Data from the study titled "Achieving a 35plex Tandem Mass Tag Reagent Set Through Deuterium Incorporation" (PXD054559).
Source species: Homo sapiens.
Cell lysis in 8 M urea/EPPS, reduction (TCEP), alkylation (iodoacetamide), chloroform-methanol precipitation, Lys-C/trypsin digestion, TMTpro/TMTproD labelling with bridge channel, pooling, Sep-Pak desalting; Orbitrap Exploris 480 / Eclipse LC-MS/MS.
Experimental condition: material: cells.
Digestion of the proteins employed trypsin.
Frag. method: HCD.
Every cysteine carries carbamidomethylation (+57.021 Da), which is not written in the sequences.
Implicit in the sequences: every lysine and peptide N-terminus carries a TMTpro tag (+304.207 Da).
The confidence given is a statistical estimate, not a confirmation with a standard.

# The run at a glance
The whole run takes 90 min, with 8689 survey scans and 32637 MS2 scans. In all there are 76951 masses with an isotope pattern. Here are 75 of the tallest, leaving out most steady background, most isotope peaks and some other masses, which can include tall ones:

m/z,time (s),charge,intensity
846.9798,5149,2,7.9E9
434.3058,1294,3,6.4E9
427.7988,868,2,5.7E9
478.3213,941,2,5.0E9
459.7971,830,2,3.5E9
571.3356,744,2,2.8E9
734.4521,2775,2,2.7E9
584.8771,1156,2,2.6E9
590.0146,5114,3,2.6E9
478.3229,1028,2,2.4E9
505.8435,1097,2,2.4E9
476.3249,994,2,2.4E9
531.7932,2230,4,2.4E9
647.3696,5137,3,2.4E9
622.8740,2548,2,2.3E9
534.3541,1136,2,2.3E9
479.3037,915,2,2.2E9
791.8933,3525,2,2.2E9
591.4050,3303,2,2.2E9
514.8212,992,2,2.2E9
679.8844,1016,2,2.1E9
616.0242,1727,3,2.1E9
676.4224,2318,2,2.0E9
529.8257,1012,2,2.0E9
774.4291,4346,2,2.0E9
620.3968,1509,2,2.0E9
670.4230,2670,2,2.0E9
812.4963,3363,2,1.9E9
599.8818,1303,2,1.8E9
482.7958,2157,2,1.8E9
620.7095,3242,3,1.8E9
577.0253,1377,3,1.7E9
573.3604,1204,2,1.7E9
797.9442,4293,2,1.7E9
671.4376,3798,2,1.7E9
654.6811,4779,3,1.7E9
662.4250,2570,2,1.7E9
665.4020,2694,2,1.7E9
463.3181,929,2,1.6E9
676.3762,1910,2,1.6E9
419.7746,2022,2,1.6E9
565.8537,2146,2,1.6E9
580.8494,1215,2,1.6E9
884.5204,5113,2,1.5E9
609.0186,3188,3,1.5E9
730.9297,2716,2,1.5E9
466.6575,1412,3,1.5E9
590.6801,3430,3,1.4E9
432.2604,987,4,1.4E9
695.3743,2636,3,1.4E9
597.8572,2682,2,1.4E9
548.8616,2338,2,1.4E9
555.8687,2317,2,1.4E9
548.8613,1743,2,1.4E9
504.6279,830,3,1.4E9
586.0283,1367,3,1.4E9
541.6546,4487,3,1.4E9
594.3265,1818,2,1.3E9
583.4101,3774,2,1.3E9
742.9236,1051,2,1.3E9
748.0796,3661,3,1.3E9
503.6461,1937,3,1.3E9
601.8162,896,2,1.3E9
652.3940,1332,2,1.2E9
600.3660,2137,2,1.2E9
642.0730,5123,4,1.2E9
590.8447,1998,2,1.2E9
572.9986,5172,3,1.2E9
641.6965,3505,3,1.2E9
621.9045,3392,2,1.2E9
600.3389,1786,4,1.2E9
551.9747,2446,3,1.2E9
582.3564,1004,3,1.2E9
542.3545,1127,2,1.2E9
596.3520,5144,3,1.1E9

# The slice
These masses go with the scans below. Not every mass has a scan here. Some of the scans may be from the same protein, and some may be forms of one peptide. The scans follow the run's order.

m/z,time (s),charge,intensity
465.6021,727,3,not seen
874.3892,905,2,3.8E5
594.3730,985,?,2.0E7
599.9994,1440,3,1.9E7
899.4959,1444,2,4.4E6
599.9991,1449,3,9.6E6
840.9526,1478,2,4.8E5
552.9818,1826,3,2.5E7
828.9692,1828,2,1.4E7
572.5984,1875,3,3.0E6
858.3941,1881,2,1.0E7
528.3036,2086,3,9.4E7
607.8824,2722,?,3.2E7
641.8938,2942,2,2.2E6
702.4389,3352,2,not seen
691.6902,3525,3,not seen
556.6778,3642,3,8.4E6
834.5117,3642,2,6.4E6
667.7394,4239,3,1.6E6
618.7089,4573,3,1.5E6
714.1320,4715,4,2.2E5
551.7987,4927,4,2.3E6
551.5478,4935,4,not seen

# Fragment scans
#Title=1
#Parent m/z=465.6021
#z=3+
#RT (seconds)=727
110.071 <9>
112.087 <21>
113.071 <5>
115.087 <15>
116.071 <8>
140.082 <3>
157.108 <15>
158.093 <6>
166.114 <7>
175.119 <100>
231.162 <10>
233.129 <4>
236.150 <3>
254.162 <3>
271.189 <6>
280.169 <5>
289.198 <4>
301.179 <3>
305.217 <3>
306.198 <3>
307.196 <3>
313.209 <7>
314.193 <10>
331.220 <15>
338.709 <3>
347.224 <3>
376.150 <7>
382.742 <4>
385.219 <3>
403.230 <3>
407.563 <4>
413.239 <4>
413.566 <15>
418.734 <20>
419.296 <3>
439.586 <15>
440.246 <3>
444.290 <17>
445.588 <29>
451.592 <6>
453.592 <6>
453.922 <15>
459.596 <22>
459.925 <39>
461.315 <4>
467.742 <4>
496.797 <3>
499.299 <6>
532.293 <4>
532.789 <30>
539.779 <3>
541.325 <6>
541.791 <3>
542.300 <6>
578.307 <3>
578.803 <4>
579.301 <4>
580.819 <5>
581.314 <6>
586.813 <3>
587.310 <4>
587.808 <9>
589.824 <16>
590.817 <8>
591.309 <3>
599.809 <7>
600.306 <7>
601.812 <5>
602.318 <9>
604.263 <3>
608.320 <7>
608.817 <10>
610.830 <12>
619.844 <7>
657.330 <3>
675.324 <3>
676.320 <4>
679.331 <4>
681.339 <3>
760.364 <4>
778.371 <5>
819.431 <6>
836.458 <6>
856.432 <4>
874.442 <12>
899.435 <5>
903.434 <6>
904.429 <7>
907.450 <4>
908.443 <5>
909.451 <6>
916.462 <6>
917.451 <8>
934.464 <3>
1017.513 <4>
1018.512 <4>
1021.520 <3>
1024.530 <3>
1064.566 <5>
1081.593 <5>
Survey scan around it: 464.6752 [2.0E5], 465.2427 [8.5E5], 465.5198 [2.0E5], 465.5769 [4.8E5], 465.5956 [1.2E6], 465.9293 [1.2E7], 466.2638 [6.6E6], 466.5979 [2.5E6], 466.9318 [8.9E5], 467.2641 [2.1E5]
Top candidate: RPYDLDRR, 75%
Annotation: 175.12: y1, 331.22: y2, 166.11: y2 2+, 280.17: y4 2+, 934.46: y7, 467.74: y7 2+, 461.32: b1, 231.16: b1 2+, 836.46: b4, 418.73: b4 2+, 1064.57: b6, 532.79: b6 2+, 157.11: y1-H2O, 158.09: y1-NH3, 313.21: y2-H2O, 314.19: y2-NH3, 541.33: y4-H2O, 542.30: y4-NH3, 657.33: y5-NH3, 916.46: y7-H2O, 917.45: y7-NH3, 819.43: b4-NH3, 602.32: b7-NH3 2+, 459.60: precursor-H2O 3+, 459.93: precursor-NH3 3+, 376.15: int PYD, 385.22: int LDR, 604.26: int PYDLD, 760.36: int PYDLDR, 112.09: R-NH3 immonium, 305.22: whole tag

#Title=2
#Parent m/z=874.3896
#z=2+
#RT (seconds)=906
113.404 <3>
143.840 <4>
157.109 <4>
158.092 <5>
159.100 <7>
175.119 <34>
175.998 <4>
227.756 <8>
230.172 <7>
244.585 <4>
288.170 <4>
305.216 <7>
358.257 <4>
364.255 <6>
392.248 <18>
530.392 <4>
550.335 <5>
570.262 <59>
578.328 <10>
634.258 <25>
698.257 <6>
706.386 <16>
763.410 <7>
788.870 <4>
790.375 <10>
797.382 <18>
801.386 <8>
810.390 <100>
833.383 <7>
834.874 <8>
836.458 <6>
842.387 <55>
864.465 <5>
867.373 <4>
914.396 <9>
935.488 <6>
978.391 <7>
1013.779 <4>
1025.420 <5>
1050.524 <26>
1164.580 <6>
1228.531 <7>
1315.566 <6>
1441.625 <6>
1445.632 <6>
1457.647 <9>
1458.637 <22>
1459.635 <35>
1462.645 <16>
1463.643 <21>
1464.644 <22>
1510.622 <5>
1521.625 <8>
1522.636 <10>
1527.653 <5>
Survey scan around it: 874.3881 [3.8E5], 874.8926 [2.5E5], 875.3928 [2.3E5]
Top candidate: SWQGTADGGM(+15.99)M(+15.99)DR, 99%
Annotation: 175.12: y1, 698.26: y6, 392.25: b1, 578.33: b2, 706.39: b3, 763.41: b4, 864.47: b5, 935.49: b6, 1050.52: b7, 1164.58: b9, 1458.64: b11, 157.11: y1-H2O, 158.09: y1-NH3, 1441.63: b11-NH3, 364.26: a1, 550.34: a2, 836.46: a5, 305.22: whole tag, 1459.64: b11 iso1

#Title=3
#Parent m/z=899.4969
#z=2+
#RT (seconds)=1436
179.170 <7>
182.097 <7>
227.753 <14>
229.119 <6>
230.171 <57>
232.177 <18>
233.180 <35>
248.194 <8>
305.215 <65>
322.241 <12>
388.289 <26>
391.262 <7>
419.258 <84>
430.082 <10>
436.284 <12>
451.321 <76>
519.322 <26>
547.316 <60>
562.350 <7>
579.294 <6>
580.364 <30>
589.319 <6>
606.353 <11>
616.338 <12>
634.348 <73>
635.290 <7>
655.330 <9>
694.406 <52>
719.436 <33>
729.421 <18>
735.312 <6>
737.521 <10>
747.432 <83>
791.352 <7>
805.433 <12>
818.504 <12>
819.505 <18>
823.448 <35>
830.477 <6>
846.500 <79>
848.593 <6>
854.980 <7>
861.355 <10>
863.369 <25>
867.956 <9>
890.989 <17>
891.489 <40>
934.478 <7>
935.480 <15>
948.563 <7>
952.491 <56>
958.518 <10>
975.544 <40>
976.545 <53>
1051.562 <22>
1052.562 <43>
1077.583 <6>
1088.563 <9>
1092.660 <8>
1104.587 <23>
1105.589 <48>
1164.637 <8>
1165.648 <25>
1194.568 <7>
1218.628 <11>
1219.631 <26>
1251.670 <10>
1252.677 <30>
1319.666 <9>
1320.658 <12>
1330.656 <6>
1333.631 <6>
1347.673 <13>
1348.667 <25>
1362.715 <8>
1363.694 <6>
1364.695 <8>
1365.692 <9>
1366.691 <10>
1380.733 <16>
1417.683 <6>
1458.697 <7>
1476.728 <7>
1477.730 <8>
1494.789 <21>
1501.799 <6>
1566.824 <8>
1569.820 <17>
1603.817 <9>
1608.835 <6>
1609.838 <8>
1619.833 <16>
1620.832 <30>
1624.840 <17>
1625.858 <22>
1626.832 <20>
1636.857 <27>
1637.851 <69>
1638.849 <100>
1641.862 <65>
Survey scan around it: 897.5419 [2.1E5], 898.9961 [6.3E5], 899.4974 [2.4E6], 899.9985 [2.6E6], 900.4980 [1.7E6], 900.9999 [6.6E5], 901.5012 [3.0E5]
Top candidate: NQSLVEENEK, 99%
Annotation: 451.32: y1, 580.36: y2, 694.41: y3, 823.45: y4, 952.49: y5, 1051.56: y6, 1164.64: y7, 1251.67: y8, 419.26: b1, 547.32: b2, 634.35: b3, 747.43: b4, 846.50: b5, 975.54: b6, 1104.59: b7, 1218.63: b8, 1347.67: b9, 562.35: y2-H2O, 805.43: y4-H2O, 934.48: y5-H2O, 1362.72: y9-NH3, 616.34: b3-H2O, 729.42: b4-H2O, 958.52: b6-NH3, 1330.66: b9-NH3, 391.26: a1, 519.32: a2, 606.35: a3, 719.44: a4, 818.50: a5, 890.99: precursor-NH3 2+, 229.12: int VE, 305.22: whole tag

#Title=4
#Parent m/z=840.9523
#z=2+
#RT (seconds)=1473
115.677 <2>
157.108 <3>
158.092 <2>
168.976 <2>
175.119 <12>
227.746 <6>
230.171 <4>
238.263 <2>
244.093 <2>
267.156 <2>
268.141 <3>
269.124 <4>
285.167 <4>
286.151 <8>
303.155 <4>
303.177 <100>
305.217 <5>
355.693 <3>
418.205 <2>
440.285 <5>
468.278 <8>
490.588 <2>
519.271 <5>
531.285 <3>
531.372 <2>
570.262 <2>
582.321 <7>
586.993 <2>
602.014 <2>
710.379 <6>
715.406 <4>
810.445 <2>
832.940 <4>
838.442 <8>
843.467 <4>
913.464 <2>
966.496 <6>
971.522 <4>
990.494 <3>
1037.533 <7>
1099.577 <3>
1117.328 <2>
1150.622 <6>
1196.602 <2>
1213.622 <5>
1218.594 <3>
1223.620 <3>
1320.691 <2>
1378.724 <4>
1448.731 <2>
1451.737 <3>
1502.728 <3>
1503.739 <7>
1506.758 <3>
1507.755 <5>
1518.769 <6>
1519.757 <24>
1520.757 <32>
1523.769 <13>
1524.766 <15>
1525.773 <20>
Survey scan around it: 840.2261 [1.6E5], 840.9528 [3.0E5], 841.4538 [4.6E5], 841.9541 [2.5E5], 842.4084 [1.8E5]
Top candidate: YNQQQALIDQR, 99%
Annotation: 175.12: y1, 303.18: y2, 418.21: y3, 531.29: y4, 715.41: y6, 843.47: y7, 971.52: y8, 1099.58: y9, 1213.62: y10, 468.28: b1, 582.32: b2, 710.38: b3, 838.44: b4, 966.50: b5, 1037.53: b6, 1150.62: b7, 1378.72: b9, 157.11: y1-H2O, 158.09: y1-NH3, 285.17: y2-H2O, 286.15: y2-NH3, 1196.60: y10-NH3, 440.29: a1, 810.45: a4, 244.09: int DQ

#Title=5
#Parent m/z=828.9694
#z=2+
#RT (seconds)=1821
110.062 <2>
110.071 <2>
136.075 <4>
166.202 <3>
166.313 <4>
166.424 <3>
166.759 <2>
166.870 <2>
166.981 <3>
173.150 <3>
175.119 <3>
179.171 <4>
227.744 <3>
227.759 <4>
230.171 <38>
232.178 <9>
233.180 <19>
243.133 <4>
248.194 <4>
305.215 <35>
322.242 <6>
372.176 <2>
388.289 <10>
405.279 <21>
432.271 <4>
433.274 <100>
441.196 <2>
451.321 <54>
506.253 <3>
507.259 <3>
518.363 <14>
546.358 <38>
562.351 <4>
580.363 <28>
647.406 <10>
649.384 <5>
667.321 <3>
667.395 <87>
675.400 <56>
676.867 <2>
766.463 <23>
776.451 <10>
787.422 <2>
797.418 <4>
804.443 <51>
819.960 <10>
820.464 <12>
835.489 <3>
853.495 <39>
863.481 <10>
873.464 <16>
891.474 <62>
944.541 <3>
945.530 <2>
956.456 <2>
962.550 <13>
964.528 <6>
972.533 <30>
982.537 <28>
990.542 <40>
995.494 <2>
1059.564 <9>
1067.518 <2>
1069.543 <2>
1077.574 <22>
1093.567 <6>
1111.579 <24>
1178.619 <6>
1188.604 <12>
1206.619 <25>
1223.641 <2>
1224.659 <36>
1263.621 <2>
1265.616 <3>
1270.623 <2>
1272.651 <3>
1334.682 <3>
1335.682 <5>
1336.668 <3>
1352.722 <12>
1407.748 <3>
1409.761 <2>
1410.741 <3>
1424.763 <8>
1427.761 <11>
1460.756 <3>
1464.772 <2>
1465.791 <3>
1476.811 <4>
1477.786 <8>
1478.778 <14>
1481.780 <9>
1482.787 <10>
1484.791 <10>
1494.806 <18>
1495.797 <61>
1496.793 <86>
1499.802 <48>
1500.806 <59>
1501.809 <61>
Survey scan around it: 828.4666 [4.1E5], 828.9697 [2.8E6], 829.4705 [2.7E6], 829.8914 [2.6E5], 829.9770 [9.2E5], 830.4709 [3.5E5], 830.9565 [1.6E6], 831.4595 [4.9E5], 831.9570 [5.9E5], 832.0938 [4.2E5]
Top candidate: QLEESVSEK, 99%
Annotation: 451.32: y1, 580.36: y2, 667.40: y3, 766.46: y4, 853.50: y5, 982.54: y6, 1111.58: y7, 1224.66: y8, 433.27: b1, 546.36: b2, 675.40: b3, 804.44: b4, 891.47: b5, 990.54: b6, 1077.57: b7, 1206.62: b8, 562.35: y2-H2O, 649.38: y3-H2O, 835.49: y5-H2O, 964.53: y6-H2O, 1093.57: y7-H2O, 787.42: b4-NH3, 873.46: b5-H2O, 972.53: b6-H2O, 1059.56: b7-H2O, 1188.60: b8-H2O, 405.28: a1, 518.36: a2, 647.41: a3, 776.45: a4, 863.48: a5, 962.55: a6, 1178.62: a8, 819.96: precursor-H2O 2+, 243.13: int LE, 372.18: int LEE, 305.22: whole tag, 820.46: precursor-H2O 2+ iso1

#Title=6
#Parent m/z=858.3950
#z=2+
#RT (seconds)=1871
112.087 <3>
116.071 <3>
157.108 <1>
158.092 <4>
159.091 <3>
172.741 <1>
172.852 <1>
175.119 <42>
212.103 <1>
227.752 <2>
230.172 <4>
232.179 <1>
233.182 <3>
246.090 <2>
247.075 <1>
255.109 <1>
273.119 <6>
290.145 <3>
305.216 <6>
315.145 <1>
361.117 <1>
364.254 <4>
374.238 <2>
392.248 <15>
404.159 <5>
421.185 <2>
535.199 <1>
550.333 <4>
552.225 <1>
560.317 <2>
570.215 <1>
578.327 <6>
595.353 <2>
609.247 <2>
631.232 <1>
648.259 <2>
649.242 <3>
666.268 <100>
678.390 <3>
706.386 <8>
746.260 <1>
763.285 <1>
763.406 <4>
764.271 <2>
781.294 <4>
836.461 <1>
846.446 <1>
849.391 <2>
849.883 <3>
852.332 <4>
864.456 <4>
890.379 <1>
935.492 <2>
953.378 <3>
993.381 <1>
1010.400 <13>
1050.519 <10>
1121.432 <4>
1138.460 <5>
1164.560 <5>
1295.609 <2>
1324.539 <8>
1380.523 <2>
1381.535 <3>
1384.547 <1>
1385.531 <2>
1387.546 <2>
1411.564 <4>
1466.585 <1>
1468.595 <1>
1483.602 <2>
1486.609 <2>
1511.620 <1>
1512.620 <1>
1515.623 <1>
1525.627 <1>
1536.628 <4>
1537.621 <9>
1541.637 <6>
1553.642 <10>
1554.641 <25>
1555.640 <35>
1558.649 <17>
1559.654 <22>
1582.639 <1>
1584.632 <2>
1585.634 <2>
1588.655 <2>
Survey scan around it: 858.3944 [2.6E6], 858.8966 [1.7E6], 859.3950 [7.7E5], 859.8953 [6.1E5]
Compared with scan 2, this peptide measures about 31.99 Da lighter. Shared peaks include scan 2's b2, b3, b4, b5, b6, b7, b9 and y1. Shifted by that mass: scan 2's y6 to 666.27.
Top candidate: SWQGTADGGMMDR, 99%
Annotation: 175.12: y1, 290.15: y2, 421.19: y3, 552.23: y4, 609.25: y5, 666.27: y6, 781.29: y7, 852.33: y8, 953.38: y9, 1010.40: y10, 1138.46: y11, 1324.54: y12, 392.25: b1, 578.33: b2, 706.39: b3, 763.41: b4, 864.46: b5, 935.49: b6, 1050.52: b7, 1164.56: b9, 1295.61: b10, 157.11: y1-H2O, 158.09: y1-NH3, 273.12: y2-NH3, 404.16: y3-NH3, 535.20: y4-NH3, 648.26: y6-H2O, 649.24: y6-NH3, 763.29: y7-H2O, 764.27: y7-NH3, 993.38: y10-NH3, 1121.43: y11-NH3, 560.32: b2-H2O, 846.45: b5-H2O, 364.25: a1, 550.33: a2, 678.39: a3, 836.46: a5, 849.39: precursor-H2O 2+, 849.88: precursor-NH3 2+, 246.09: int GGM, 247.08: int MD, 315.15: int WQ, 361.12: int DGGM, 112.09: R-NH3 immonium, 159.09: W immonium, 305.22: whole tag

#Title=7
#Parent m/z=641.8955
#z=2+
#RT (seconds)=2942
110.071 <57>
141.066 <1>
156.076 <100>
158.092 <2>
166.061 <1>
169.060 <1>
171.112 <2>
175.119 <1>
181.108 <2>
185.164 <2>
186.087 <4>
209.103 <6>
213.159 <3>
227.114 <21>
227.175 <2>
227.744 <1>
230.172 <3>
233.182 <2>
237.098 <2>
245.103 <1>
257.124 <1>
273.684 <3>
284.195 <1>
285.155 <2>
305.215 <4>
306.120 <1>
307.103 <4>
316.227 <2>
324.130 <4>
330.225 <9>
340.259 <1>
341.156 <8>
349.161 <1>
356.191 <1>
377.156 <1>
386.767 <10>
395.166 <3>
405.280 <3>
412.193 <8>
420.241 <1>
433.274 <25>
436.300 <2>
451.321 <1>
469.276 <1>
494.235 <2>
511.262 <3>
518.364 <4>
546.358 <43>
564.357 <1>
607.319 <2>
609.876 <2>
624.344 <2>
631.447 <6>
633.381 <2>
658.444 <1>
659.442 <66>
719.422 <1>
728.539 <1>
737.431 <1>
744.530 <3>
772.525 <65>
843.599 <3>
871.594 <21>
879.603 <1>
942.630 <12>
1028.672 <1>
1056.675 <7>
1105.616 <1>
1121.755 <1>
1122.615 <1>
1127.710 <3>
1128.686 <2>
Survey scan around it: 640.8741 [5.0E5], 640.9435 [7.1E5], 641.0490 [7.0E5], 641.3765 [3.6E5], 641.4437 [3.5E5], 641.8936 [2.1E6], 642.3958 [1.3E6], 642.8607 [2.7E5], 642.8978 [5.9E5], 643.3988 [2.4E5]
Top candidate: QLLIVANAH, 50% or QLILVANAH, 50%
Annotation under the best match: 156.08: y1, 227.11: y2, 341.16: y3, 412.19: y4, 511.26: y5, 624.34: y6, 737.43: y7, 433.27: b1, 546.36: b2, 659.44: b3, 772.53: b4, 871.59: b5, 942.63: b6, 1056.68: b7, 1127.71: b8, 209.10: y2-H2O, 324.13: y3-NH3, 395.17: y4-NH3, 494.24: y5-NH3, 607.32: y6-NH3, 405.28: a1, 518.36: a2, 631.45: a3, 744.53: a4, 843.60: a5, 1028.67: a7, 633.38: precursor-NH3 2+, 158.09: int AN-CO, 171.11: int VA, 185.16: int IV-CO, 186.09: int AN, 213.16: int IV, 227.18: int LL, 257.12: int ANA, 284.20: int IVA, 285.16: int VAN, 340.26: int LLI, 356.19: int VANA, 110.07: H immonium, 305.22: whole tag

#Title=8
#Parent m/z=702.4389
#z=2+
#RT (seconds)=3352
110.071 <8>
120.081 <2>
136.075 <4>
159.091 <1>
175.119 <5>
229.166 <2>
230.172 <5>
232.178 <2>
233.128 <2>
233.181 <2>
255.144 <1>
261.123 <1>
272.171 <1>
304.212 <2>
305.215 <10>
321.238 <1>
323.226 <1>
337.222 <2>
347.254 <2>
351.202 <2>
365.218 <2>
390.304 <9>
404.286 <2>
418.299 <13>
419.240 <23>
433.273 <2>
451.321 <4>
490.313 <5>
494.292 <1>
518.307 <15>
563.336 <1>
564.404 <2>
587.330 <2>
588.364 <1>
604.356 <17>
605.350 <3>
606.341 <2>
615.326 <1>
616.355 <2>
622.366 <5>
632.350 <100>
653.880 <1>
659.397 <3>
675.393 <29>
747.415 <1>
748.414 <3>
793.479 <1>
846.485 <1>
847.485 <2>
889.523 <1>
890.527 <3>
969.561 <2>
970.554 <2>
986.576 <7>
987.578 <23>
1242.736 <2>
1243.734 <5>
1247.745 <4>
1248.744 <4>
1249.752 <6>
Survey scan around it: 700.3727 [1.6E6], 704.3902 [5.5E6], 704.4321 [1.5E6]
Top candidate: IPPGIPPGVPR, 90%
Annotation: 175.12: y1, 272.17: y2, 622.37: y6, 889.52: y9, 986.58: y10, 418.30: b1, 255.14: y2-NH3, 390.30: a1, 305.22: whole tag

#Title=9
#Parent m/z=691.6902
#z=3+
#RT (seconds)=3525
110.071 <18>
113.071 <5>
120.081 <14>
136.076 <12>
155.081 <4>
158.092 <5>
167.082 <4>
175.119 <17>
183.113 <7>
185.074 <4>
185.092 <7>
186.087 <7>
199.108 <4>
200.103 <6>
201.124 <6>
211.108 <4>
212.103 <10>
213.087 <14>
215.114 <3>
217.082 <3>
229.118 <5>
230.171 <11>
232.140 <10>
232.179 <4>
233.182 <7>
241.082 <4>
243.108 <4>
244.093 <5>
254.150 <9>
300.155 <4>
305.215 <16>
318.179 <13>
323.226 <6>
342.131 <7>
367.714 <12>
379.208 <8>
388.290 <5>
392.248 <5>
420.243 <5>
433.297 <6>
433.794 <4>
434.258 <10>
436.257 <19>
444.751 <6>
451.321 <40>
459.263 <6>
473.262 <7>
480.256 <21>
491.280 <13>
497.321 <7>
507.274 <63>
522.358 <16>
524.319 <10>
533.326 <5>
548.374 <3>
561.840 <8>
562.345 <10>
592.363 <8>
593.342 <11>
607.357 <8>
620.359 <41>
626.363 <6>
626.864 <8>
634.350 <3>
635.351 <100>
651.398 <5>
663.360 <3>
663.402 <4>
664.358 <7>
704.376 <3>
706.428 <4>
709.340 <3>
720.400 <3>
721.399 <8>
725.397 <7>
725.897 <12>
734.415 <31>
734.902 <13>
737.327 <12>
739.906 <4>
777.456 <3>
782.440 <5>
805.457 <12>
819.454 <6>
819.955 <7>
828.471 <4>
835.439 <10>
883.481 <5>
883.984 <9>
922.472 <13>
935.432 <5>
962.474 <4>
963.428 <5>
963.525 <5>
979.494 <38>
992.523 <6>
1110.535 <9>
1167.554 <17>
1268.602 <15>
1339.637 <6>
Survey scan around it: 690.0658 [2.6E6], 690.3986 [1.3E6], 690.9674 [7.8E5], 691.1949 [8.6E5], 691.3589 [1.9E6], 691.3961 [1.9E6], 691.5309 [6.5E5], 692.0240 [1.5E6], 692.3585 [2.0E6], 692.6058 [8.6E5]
Top candidate: MAQVATGMGSNQITFGR, 99%
Annotation: 175.12: y1, 232.14: y2, 379.21: y3, 480.26: y4, 593.34: y5, 721.40: y6, 835.44: y7, 922.47: y8, 979.49: y9, 1110.54: y10, 1167.55: y11, 1268.60: y12, 1339.64: y13, 436.26: b1, 635.35: b3, 734.42: b4, 805.46: b5, 963.53: b7, 158.09: y1-NH3, 215.11: y2-NH3, 704.38: y6-NH3, 962.47: y9-NH3, 607.36: a3, 777.46: a5, 120.08: F immonium, 305.22: whole tag

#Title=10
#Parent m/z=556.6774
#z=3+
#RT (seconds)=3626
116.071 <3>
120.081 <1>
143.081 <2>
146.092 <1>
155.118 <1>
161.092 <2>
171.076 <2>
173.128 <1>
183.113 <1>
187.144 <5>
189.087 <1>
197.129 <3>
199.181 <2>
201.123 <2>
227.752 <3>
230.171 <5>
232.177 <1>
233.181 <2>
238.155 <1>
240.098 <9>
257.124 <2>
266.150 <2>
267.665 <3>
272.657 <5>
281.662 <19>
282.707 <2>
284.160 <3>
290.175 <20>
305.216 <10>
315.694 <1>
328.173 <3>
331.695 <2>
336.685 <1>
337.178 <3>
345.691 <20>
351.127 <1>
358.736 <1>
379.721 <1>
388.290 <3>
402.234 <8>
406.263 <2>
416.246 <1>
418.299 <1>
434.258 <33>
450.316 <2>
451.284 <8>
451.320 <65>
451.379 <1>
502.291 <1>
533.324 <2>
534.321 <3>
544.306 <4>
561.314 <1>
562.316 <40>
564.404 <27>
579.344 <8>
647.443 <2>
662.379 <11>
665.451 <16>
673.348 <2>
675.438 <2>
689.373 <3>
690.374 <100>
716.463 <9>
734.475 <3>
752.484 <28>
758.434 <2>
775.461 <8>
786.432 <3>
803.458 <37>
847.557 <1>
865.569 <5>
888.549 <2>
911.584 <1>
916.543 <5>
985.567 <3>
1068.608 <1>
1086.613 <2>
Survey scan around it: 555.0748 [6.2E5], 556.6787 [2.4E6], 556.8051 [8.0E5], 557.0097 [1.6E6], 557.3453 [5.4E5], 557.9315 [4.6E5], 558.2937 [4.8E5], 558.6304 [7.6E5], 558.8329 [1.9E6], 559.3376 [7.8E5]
Top candidate: EQQLLSTLK, 99%
Annotation: 451.32: y1, 564.40: y2, 282.71: y2 2+, 665.45: y3, 752.48: y4, 865.57: y5, 434.26: b1, 562.32: b2, 690.37: b3, 803.46: b4, 916.54: b5, 647.44: y3-H2O, 734.48: y4-H2O, 847.56: y5-H2O, 544.31: b2-H2O, 673.35: b3-NH3, 786.43: b4-NH3, 985.57: b6-H2O, 1086.61: b7-H2O, 406.26: a1, 534.32: a2, 662.38: a3, 775.46: a4, 888.55: a5, 161.09: int ST-CO, 171.08: int ST-H2O, 173.13: int LS-CO, 183.11: int LS-H2O, 189.09: int ST, 201.12: int LS, 257.12: int QQ, 305.22: whole tag

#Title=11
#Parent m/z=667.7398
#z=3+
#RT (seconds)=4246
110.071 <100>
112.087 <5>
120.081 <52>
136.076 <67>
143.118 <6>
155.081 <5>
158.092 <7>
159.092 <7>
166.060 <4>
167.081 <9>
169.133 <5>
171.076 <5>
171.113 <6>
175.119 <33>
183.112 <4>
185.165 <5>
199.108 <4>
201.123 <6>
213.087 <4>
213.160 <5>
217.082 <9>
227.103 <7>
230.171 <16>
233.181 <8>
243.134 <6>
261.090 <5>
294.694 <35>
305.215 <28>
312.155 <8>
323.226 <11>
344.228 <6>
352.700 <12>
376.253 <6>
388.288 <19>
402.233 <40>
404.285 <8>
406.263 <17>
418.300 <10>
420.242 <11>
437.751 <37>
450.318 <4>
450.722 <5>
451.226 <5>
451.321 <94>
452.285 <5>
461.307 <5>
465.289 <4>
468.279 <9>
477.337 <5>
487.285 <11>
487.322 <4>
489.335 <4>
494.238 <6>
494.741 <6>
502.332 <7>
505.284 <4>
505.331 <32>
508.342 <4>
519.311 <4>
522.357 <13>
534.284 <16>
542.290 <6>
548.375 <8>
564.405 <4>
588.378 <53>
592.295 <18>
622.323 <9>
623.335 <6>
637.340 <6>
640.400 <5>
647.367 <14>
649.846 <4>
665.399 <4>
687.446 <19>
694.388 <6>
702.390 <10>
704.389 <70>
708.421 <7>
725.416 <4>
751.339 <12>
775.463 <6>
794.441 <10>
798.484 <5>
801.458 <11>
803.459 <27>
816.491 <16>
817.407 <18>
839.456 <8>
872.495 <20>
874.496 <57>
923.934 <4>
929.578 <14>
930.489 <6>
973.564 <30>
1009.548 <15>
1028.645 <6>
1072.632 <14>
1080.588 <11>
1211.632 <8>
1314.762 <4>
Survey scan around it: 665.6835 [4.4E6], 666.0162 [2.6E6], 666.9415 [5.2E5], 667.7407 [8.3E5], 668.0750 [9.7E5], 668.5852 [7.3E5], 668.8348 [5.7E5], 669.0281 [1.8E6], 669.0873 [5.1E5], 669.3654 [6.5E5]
Top candidate: DNIGVAVVLEVHK, 99%
Annotation: 451.32: y1, 588.38: y2, 294.69: y2 2+, 687.45: y3, 344.23: y3 2+, 816.49: y4, 929.58: y5, 465.29: y5 2+, 1028.65: y6, 452.29: y10 3+, 420.24: b1, 534.28: b2, 647.37: b3, 704.39: b4, 803.46: b5, 874.50: b6, 973.56: b7, 1072.63: b8, 1314.76: b10, 798.48: y4-H2O, 640.40: y9-H2O 2+, 775.46: a5, 143.12: int IG-CO, 171.11: int IG, 185.17: int VL-CO, 213.16: int VL, 243.13: int LE, 110.07: H immonium, 305.22: whole tag

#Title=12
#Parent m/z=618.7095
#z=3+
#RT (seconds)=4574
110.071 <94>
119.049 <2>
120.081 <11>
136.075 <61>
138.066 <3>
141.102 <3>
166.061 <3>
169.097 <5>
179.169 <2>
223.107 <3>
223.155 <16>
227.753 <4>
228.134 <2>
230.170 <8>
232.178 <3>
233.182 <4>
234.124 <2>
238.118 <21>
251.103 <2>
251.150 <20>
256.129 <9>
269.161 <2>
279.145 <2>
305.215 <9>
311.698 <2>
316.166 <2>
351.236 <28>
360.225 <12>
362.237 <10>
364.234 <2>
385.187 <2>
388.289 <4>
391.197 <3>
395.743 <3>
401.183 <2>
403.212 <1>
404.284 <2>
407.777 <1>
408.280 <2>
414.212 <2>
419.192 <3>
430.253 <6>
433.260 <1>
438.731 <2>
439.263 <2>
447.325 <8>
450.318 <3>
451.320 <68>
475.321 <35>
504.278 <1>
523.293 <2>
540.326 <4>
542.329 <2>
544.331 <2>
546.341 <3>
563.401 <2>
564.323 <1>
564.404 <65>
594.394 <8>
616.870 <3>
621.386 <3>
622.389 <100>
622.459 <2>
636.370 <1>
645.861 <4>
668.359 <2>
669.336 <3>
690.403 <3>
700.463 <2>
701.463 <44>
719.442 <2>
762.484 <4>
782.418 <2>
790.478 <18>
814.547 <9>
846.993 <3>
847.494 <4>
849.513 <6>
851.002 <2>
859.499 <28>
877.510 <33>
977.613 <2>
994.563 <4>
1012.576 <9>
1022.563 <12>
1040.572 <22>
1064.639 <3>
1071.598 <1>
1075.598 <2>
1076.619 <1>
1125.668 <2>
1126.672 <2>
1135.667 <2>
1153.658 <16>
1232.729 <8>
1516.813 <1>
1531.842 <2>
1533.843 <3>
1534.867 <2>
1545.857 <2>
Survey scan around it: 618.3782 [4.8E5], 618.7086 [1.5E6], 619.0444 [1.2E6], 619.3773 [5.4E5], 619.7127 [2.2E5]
Top candidate: GIFPASYIHLK, 99%
Annotation: 451.32: y1, 564.40: y2, 701.46: y3, 351.24: y3 2+, 814.55: y4, 407.78: y4 2+, 977.61: y5, 1064.64: y6, 1232.73: y8, 616.87: y8 2+, 690.40: y9 2+, 362.24: b1, 475.32: b2, 622.39: b3, 719.44: b4, 790.48: b5, 877.51: b6, 1040.57: b7, 1153.66: b8, 645.86: b9 2+, 859.50: b6-H2O, 1022.56: b7-H2O, 447.33: a2, 594.39: a3, 762.48: a5, 849.51: a6, 1012.58: a7, 1125.67: a8, 141.10: int PA-CO, 169.10: int PA, 223.11: int SY-CO, 223.16: int IH-CO, 238.12: int PAS-H2O, 251.10: int SY, 251.15: int IH, 256.13: int PAS, 316.17: int FPA, 364.23: int IHL, 414.21: int YIH, 419.19: int PASY, 669.34: int PASYIH, 110.07: H immonium, 120.08: F immonium, 136.08: Y immonium, 305.22: whole tag, 1126.67: a8 iso1

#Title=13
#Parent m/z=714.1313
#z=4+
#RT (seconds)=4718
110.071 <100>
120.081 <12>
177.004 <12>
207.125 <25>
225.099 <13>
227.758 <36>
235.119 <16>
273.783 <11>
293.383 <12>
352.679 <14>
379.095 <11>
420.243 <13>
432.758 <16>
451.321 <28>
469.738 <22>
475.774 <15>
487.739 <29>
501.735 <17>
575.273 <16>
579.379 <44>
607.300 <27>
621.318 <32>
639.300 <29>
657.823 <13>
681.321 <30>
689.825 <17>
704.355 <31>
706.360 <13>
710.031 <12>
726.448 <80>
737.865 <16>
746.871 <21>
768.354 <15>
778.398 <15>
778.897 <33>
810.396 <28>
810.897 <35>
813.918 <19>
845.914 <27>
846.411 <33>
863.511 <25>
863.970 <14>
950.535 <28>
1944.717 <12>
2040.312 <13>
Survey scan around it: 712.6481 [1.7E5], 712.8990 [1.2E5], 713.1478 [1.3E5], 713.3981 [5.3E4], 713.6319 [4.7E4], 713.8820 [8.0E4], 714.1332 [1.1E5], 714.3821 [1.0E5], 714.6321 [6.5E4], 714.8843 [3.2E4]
Top candidate: DSNM(+15.99)PHFQTLQAIVSHFQK picked at isotope +1, 99%
Annotation: 451.32: y1, 579.38: y2, 726.45: y3, 863.51: y4, 950.54: y5, 475.77: y5 2+, 420.24: b1, 621.32: b3, 768.35: b4, 501.74: b6 2+, 575.27: b7 2+, 639.30: b8 2+, 689.83: b9 2+, 810.40: b11 2+, 845.91: b12 2+, 704.36: b4-CH4SO, 207.13: int PH-CO, 225.10: int SH, 235.12: int PH, 110.07: H immonium, 120.08: F immonium, 810.90: b11 2+ iso1, 846.41: b12 2+ iso1

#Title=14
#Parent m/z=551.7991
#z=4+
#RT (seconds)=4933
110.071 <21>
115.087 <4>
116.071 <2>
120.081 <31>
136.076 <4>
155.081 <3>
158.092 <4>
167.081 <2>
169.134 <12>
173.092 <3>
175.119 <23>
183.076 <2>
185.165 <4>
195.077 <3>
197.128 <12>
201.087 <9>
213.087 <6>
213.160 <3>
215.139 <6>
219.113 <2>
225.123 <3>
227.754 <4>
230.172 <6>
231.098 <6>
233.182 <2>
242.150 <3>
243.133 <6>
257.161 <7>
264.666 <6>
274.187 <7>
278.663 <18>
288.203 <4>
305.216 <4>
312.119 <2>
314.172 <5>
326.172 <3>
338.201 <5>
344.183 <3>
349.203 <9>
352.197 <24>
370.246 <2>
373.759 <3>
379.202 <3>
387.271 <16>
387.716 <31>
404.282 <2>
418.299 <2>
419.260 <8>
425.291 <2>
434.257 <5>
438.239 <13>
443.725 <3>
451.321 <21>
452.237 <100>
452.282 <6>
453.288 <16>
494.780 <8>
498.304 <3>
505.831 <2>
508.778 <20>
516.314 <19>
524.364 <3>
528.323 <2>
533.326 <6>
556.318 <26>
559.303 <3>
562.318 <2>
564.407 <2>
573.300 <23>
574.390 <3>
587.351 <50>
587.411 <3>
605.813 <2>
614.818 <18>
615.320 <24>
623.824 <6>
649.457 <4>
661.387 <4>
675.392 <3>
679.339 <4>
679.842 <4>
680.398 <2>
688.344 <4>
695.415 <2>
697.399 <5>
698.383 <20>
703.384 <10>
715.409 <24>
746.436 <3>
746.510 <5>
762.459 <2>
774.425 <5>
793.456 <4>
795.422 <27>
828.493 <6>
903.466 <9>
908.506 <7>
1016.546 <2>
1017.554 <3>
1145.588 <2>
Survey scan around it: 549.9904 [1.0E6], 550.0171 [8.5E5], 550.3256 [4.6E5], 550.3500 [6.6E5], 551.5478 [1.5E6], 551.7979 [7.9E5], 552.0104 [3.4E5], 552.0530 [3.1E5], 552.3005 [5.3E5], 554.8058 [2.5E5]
Top candidate: NHFAEIETELQAELVR picked at isotope +1, 99%
Annotation: 175.12: y1, 274.19: y2, 387.27: y3, 516.31: y4, 587.35: y5, 715.41: y6, 828.49: y7, 419.26: b1, 556.32: b2, 278.66: b2 2+, 703.38: b3, 352.20: b3 2+, 774.43: b4, 387.72: b4 2+, 903.47: b5, 452.24: b5 2+, 1016.55: b6, 508.78: b6 2+, 1145.59: b7, 573.30: b7 2+, 623.82: b8 2+, 688.34: b9 2+, 158.09: y1-NH3, 257.16: y2-NH3, 370.25: y3-NH3, 498.30: y4-H2O, 697.40: y6-H2O, 698.38: y6-NH3, 349.20: y6-H2O 2+, 379.20: b4-NH3 2+, 443.73: b5-NH3 2+, 614.82: b8-H2O 2+, 679.34: b9-H2O 2+, 528.32: a2, 675.39: a3, 173.09: int AE-CO, 183.08: int AE-H2O, 185.17: int LV-CO, 201.09: int AE, 213.09: int ET-H2O, 213.16: int LV, 215.14: int EI-CO, 219.11: int FA, 225.12: int EI-H2O, 231.10: int ET, 242.15: int LQ, 243.13: int EI, 314.17: int AEI, 326.17: int IET-H2O, 344.18: int IET, 110.07: H immonium, 120.08: F immonium, 305.22: whole tag, 615.32: b8-H2O 2+ iso1, 679.84: b9-H2O 2+ iso1, 1017.55: b6 iso1

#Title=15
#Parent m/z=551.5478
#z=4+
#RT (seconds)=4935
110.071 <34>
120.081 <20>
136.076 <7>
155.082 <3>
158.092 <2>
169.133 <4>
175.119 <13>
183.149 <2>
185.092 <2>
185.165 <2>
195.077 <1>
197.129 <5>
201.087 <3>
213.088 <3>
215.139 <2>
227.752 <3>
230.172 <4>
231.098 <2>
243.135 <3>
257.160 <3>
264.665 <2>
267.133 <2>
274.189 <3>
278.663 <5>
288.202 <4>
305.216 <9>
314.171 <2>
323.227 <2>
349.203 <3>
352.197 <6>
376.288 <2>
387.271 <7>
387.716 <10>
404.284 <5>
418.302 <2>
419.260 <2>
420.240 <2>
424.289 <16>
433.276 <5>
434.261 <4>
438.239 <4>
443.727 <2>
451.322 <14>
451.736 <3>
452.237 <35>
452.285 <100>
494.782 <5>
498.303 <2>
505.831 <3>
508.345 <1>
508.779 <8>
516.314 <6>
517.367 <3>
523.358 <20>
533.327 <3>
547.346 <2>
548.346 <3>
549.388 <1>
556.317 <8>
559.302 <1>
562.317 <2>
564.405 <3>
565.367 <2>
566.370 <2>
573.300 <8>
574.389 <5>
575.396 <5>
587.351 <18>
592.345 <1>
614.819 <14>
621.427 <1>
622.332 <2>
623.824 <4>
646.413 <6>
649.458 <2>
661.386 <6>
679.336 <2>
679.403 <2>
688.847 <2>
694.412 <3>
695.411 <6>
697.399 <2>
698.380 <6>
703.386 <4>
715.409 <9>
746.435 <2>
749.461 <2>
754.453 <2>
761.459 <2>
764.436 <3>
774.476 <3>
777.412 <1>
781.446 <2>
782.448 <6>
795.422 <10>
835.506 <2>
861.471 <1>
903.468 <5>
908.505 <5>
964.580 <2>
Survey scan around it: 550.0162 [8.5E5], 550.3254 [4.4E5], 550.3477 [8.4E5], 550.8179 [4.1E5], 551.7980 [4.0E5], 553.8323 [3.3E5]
Top candidate: NHFAEIETELQAELVR, 99%
Annotation: 175.12: y1, 274.19: y2, 387.27: y3, 516.31: y4, 587.35: y5, 715.41: y6, 419.26: b1, 556.32: b2, 278.66: b2 2+, 703.39: b3, 352.20: b3 2+, 387.72: b4 2+, 903.47: b5, 452.24: b5 2+, 508.78: b6 2+, 573.30: b7 2+, 623.82: b8 2+, 158.09: y1-NH3, 257.16: y2-NH3, 498.30: y4-H2O, 697.40: y6-H2O, 698.38: y6-NH3, 349.20: y6-H2O 2+, 443.73: b5-NH3 2+, 614.82: b8-H2O 2+, 679.34: b9-H2O 2+, 201.09: int AE, 213.09: int ET-H2O, 215.14: int EI-CO, 231.10: int ET, 243.14: int EI, 314.17: int AEI, 110.07: H immonium, 120.08: F immonium, 305.22: whole tag

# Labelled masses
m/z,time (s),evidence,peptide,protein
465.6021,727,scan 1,RPYDLDRR (uncertain),"SAFB (or a close relative), if the peptide is right"
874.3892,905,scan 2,SWQGTADGGM(+15.99)M(+15.99)DR,SAFB
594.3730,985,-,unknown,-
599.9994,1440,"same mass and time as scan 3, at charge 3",NQSLVEENEK,KIF4A (or a close relative)
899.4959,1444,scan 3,NQSLVEENEK,KIF4A (or a close relative)
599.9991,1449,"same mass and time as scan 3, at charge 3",NQSLVEENEK,KIF4A (or a close relative)
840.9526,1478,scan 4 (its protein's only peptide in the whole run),YNQQQALIDQR,CEP70 (rests on one peptide)
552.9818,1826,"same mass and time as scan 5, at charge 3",QLEESVSEK,KIF4A
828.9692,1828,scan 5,QLEESVSEK,KIF4A
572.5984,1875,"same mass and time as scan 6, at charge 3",SWQGTADGGMMDR,SAFB
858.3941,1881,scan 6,SWQGTADGGMMDR,SAFB
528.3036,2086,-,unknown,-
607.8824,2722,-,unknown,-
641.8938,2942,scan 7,QLLIVANAH (I or L uncertain),CNOT6L (or a close relative)
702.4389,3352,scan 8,IPPGIPPGVPR,a variant or close relative of DNM2
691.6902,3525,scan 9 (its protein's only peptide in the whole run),MAQVATGMGSNQITFGR,EPN2 (rests on one peptide)
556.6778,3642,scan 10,EQQLLSTLK,KIF4A
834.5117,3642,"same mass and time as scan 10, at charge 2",EQQLLSTLK,KIF4A
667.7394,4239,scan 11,DNIGVAVVLEVHK,CNOT6L
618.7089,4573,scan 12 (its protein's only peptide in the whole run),GIFPASYIHLK,DOCK1 (rests on one peptide)
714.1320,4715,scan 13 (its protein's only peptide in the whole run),DSNM(+15.99)PHFQTLQAIVSHFQK picked at isotope +1,CEP70 (rests on one peptide)
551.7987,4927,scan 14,NHFAEIETELQAELVR picked at isotope +1,KIF4A
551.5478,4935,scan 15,NHFAEIETELQAELVR,KIF4A

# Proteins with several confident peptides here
- Scans 3, 5, 10, 14 and 15: 4 peptides of Chromosome-associated kinesin KIF4A (KIF4A, O95239). These scans cover residues 392-401, 907-922 and 947-964 of its 1232 residues. 1 of the peptides could also come from a close relative.
- Scans 4 and 13: 2 peptides of Centrosomal protein of 70 kDa (CEP70, Q8NHQ1). These scans cover residues 337-347 and 457-475 of its 597 residues.
- Scans 7 and 11: 2 peptides of CCR4-NOT transcription complex subunit 6-like (CNOT6L, Q96LI5). These scans cover residues 324-336 and 352-360 of its 555 residues. 1 of the peptides could also come from a close relative.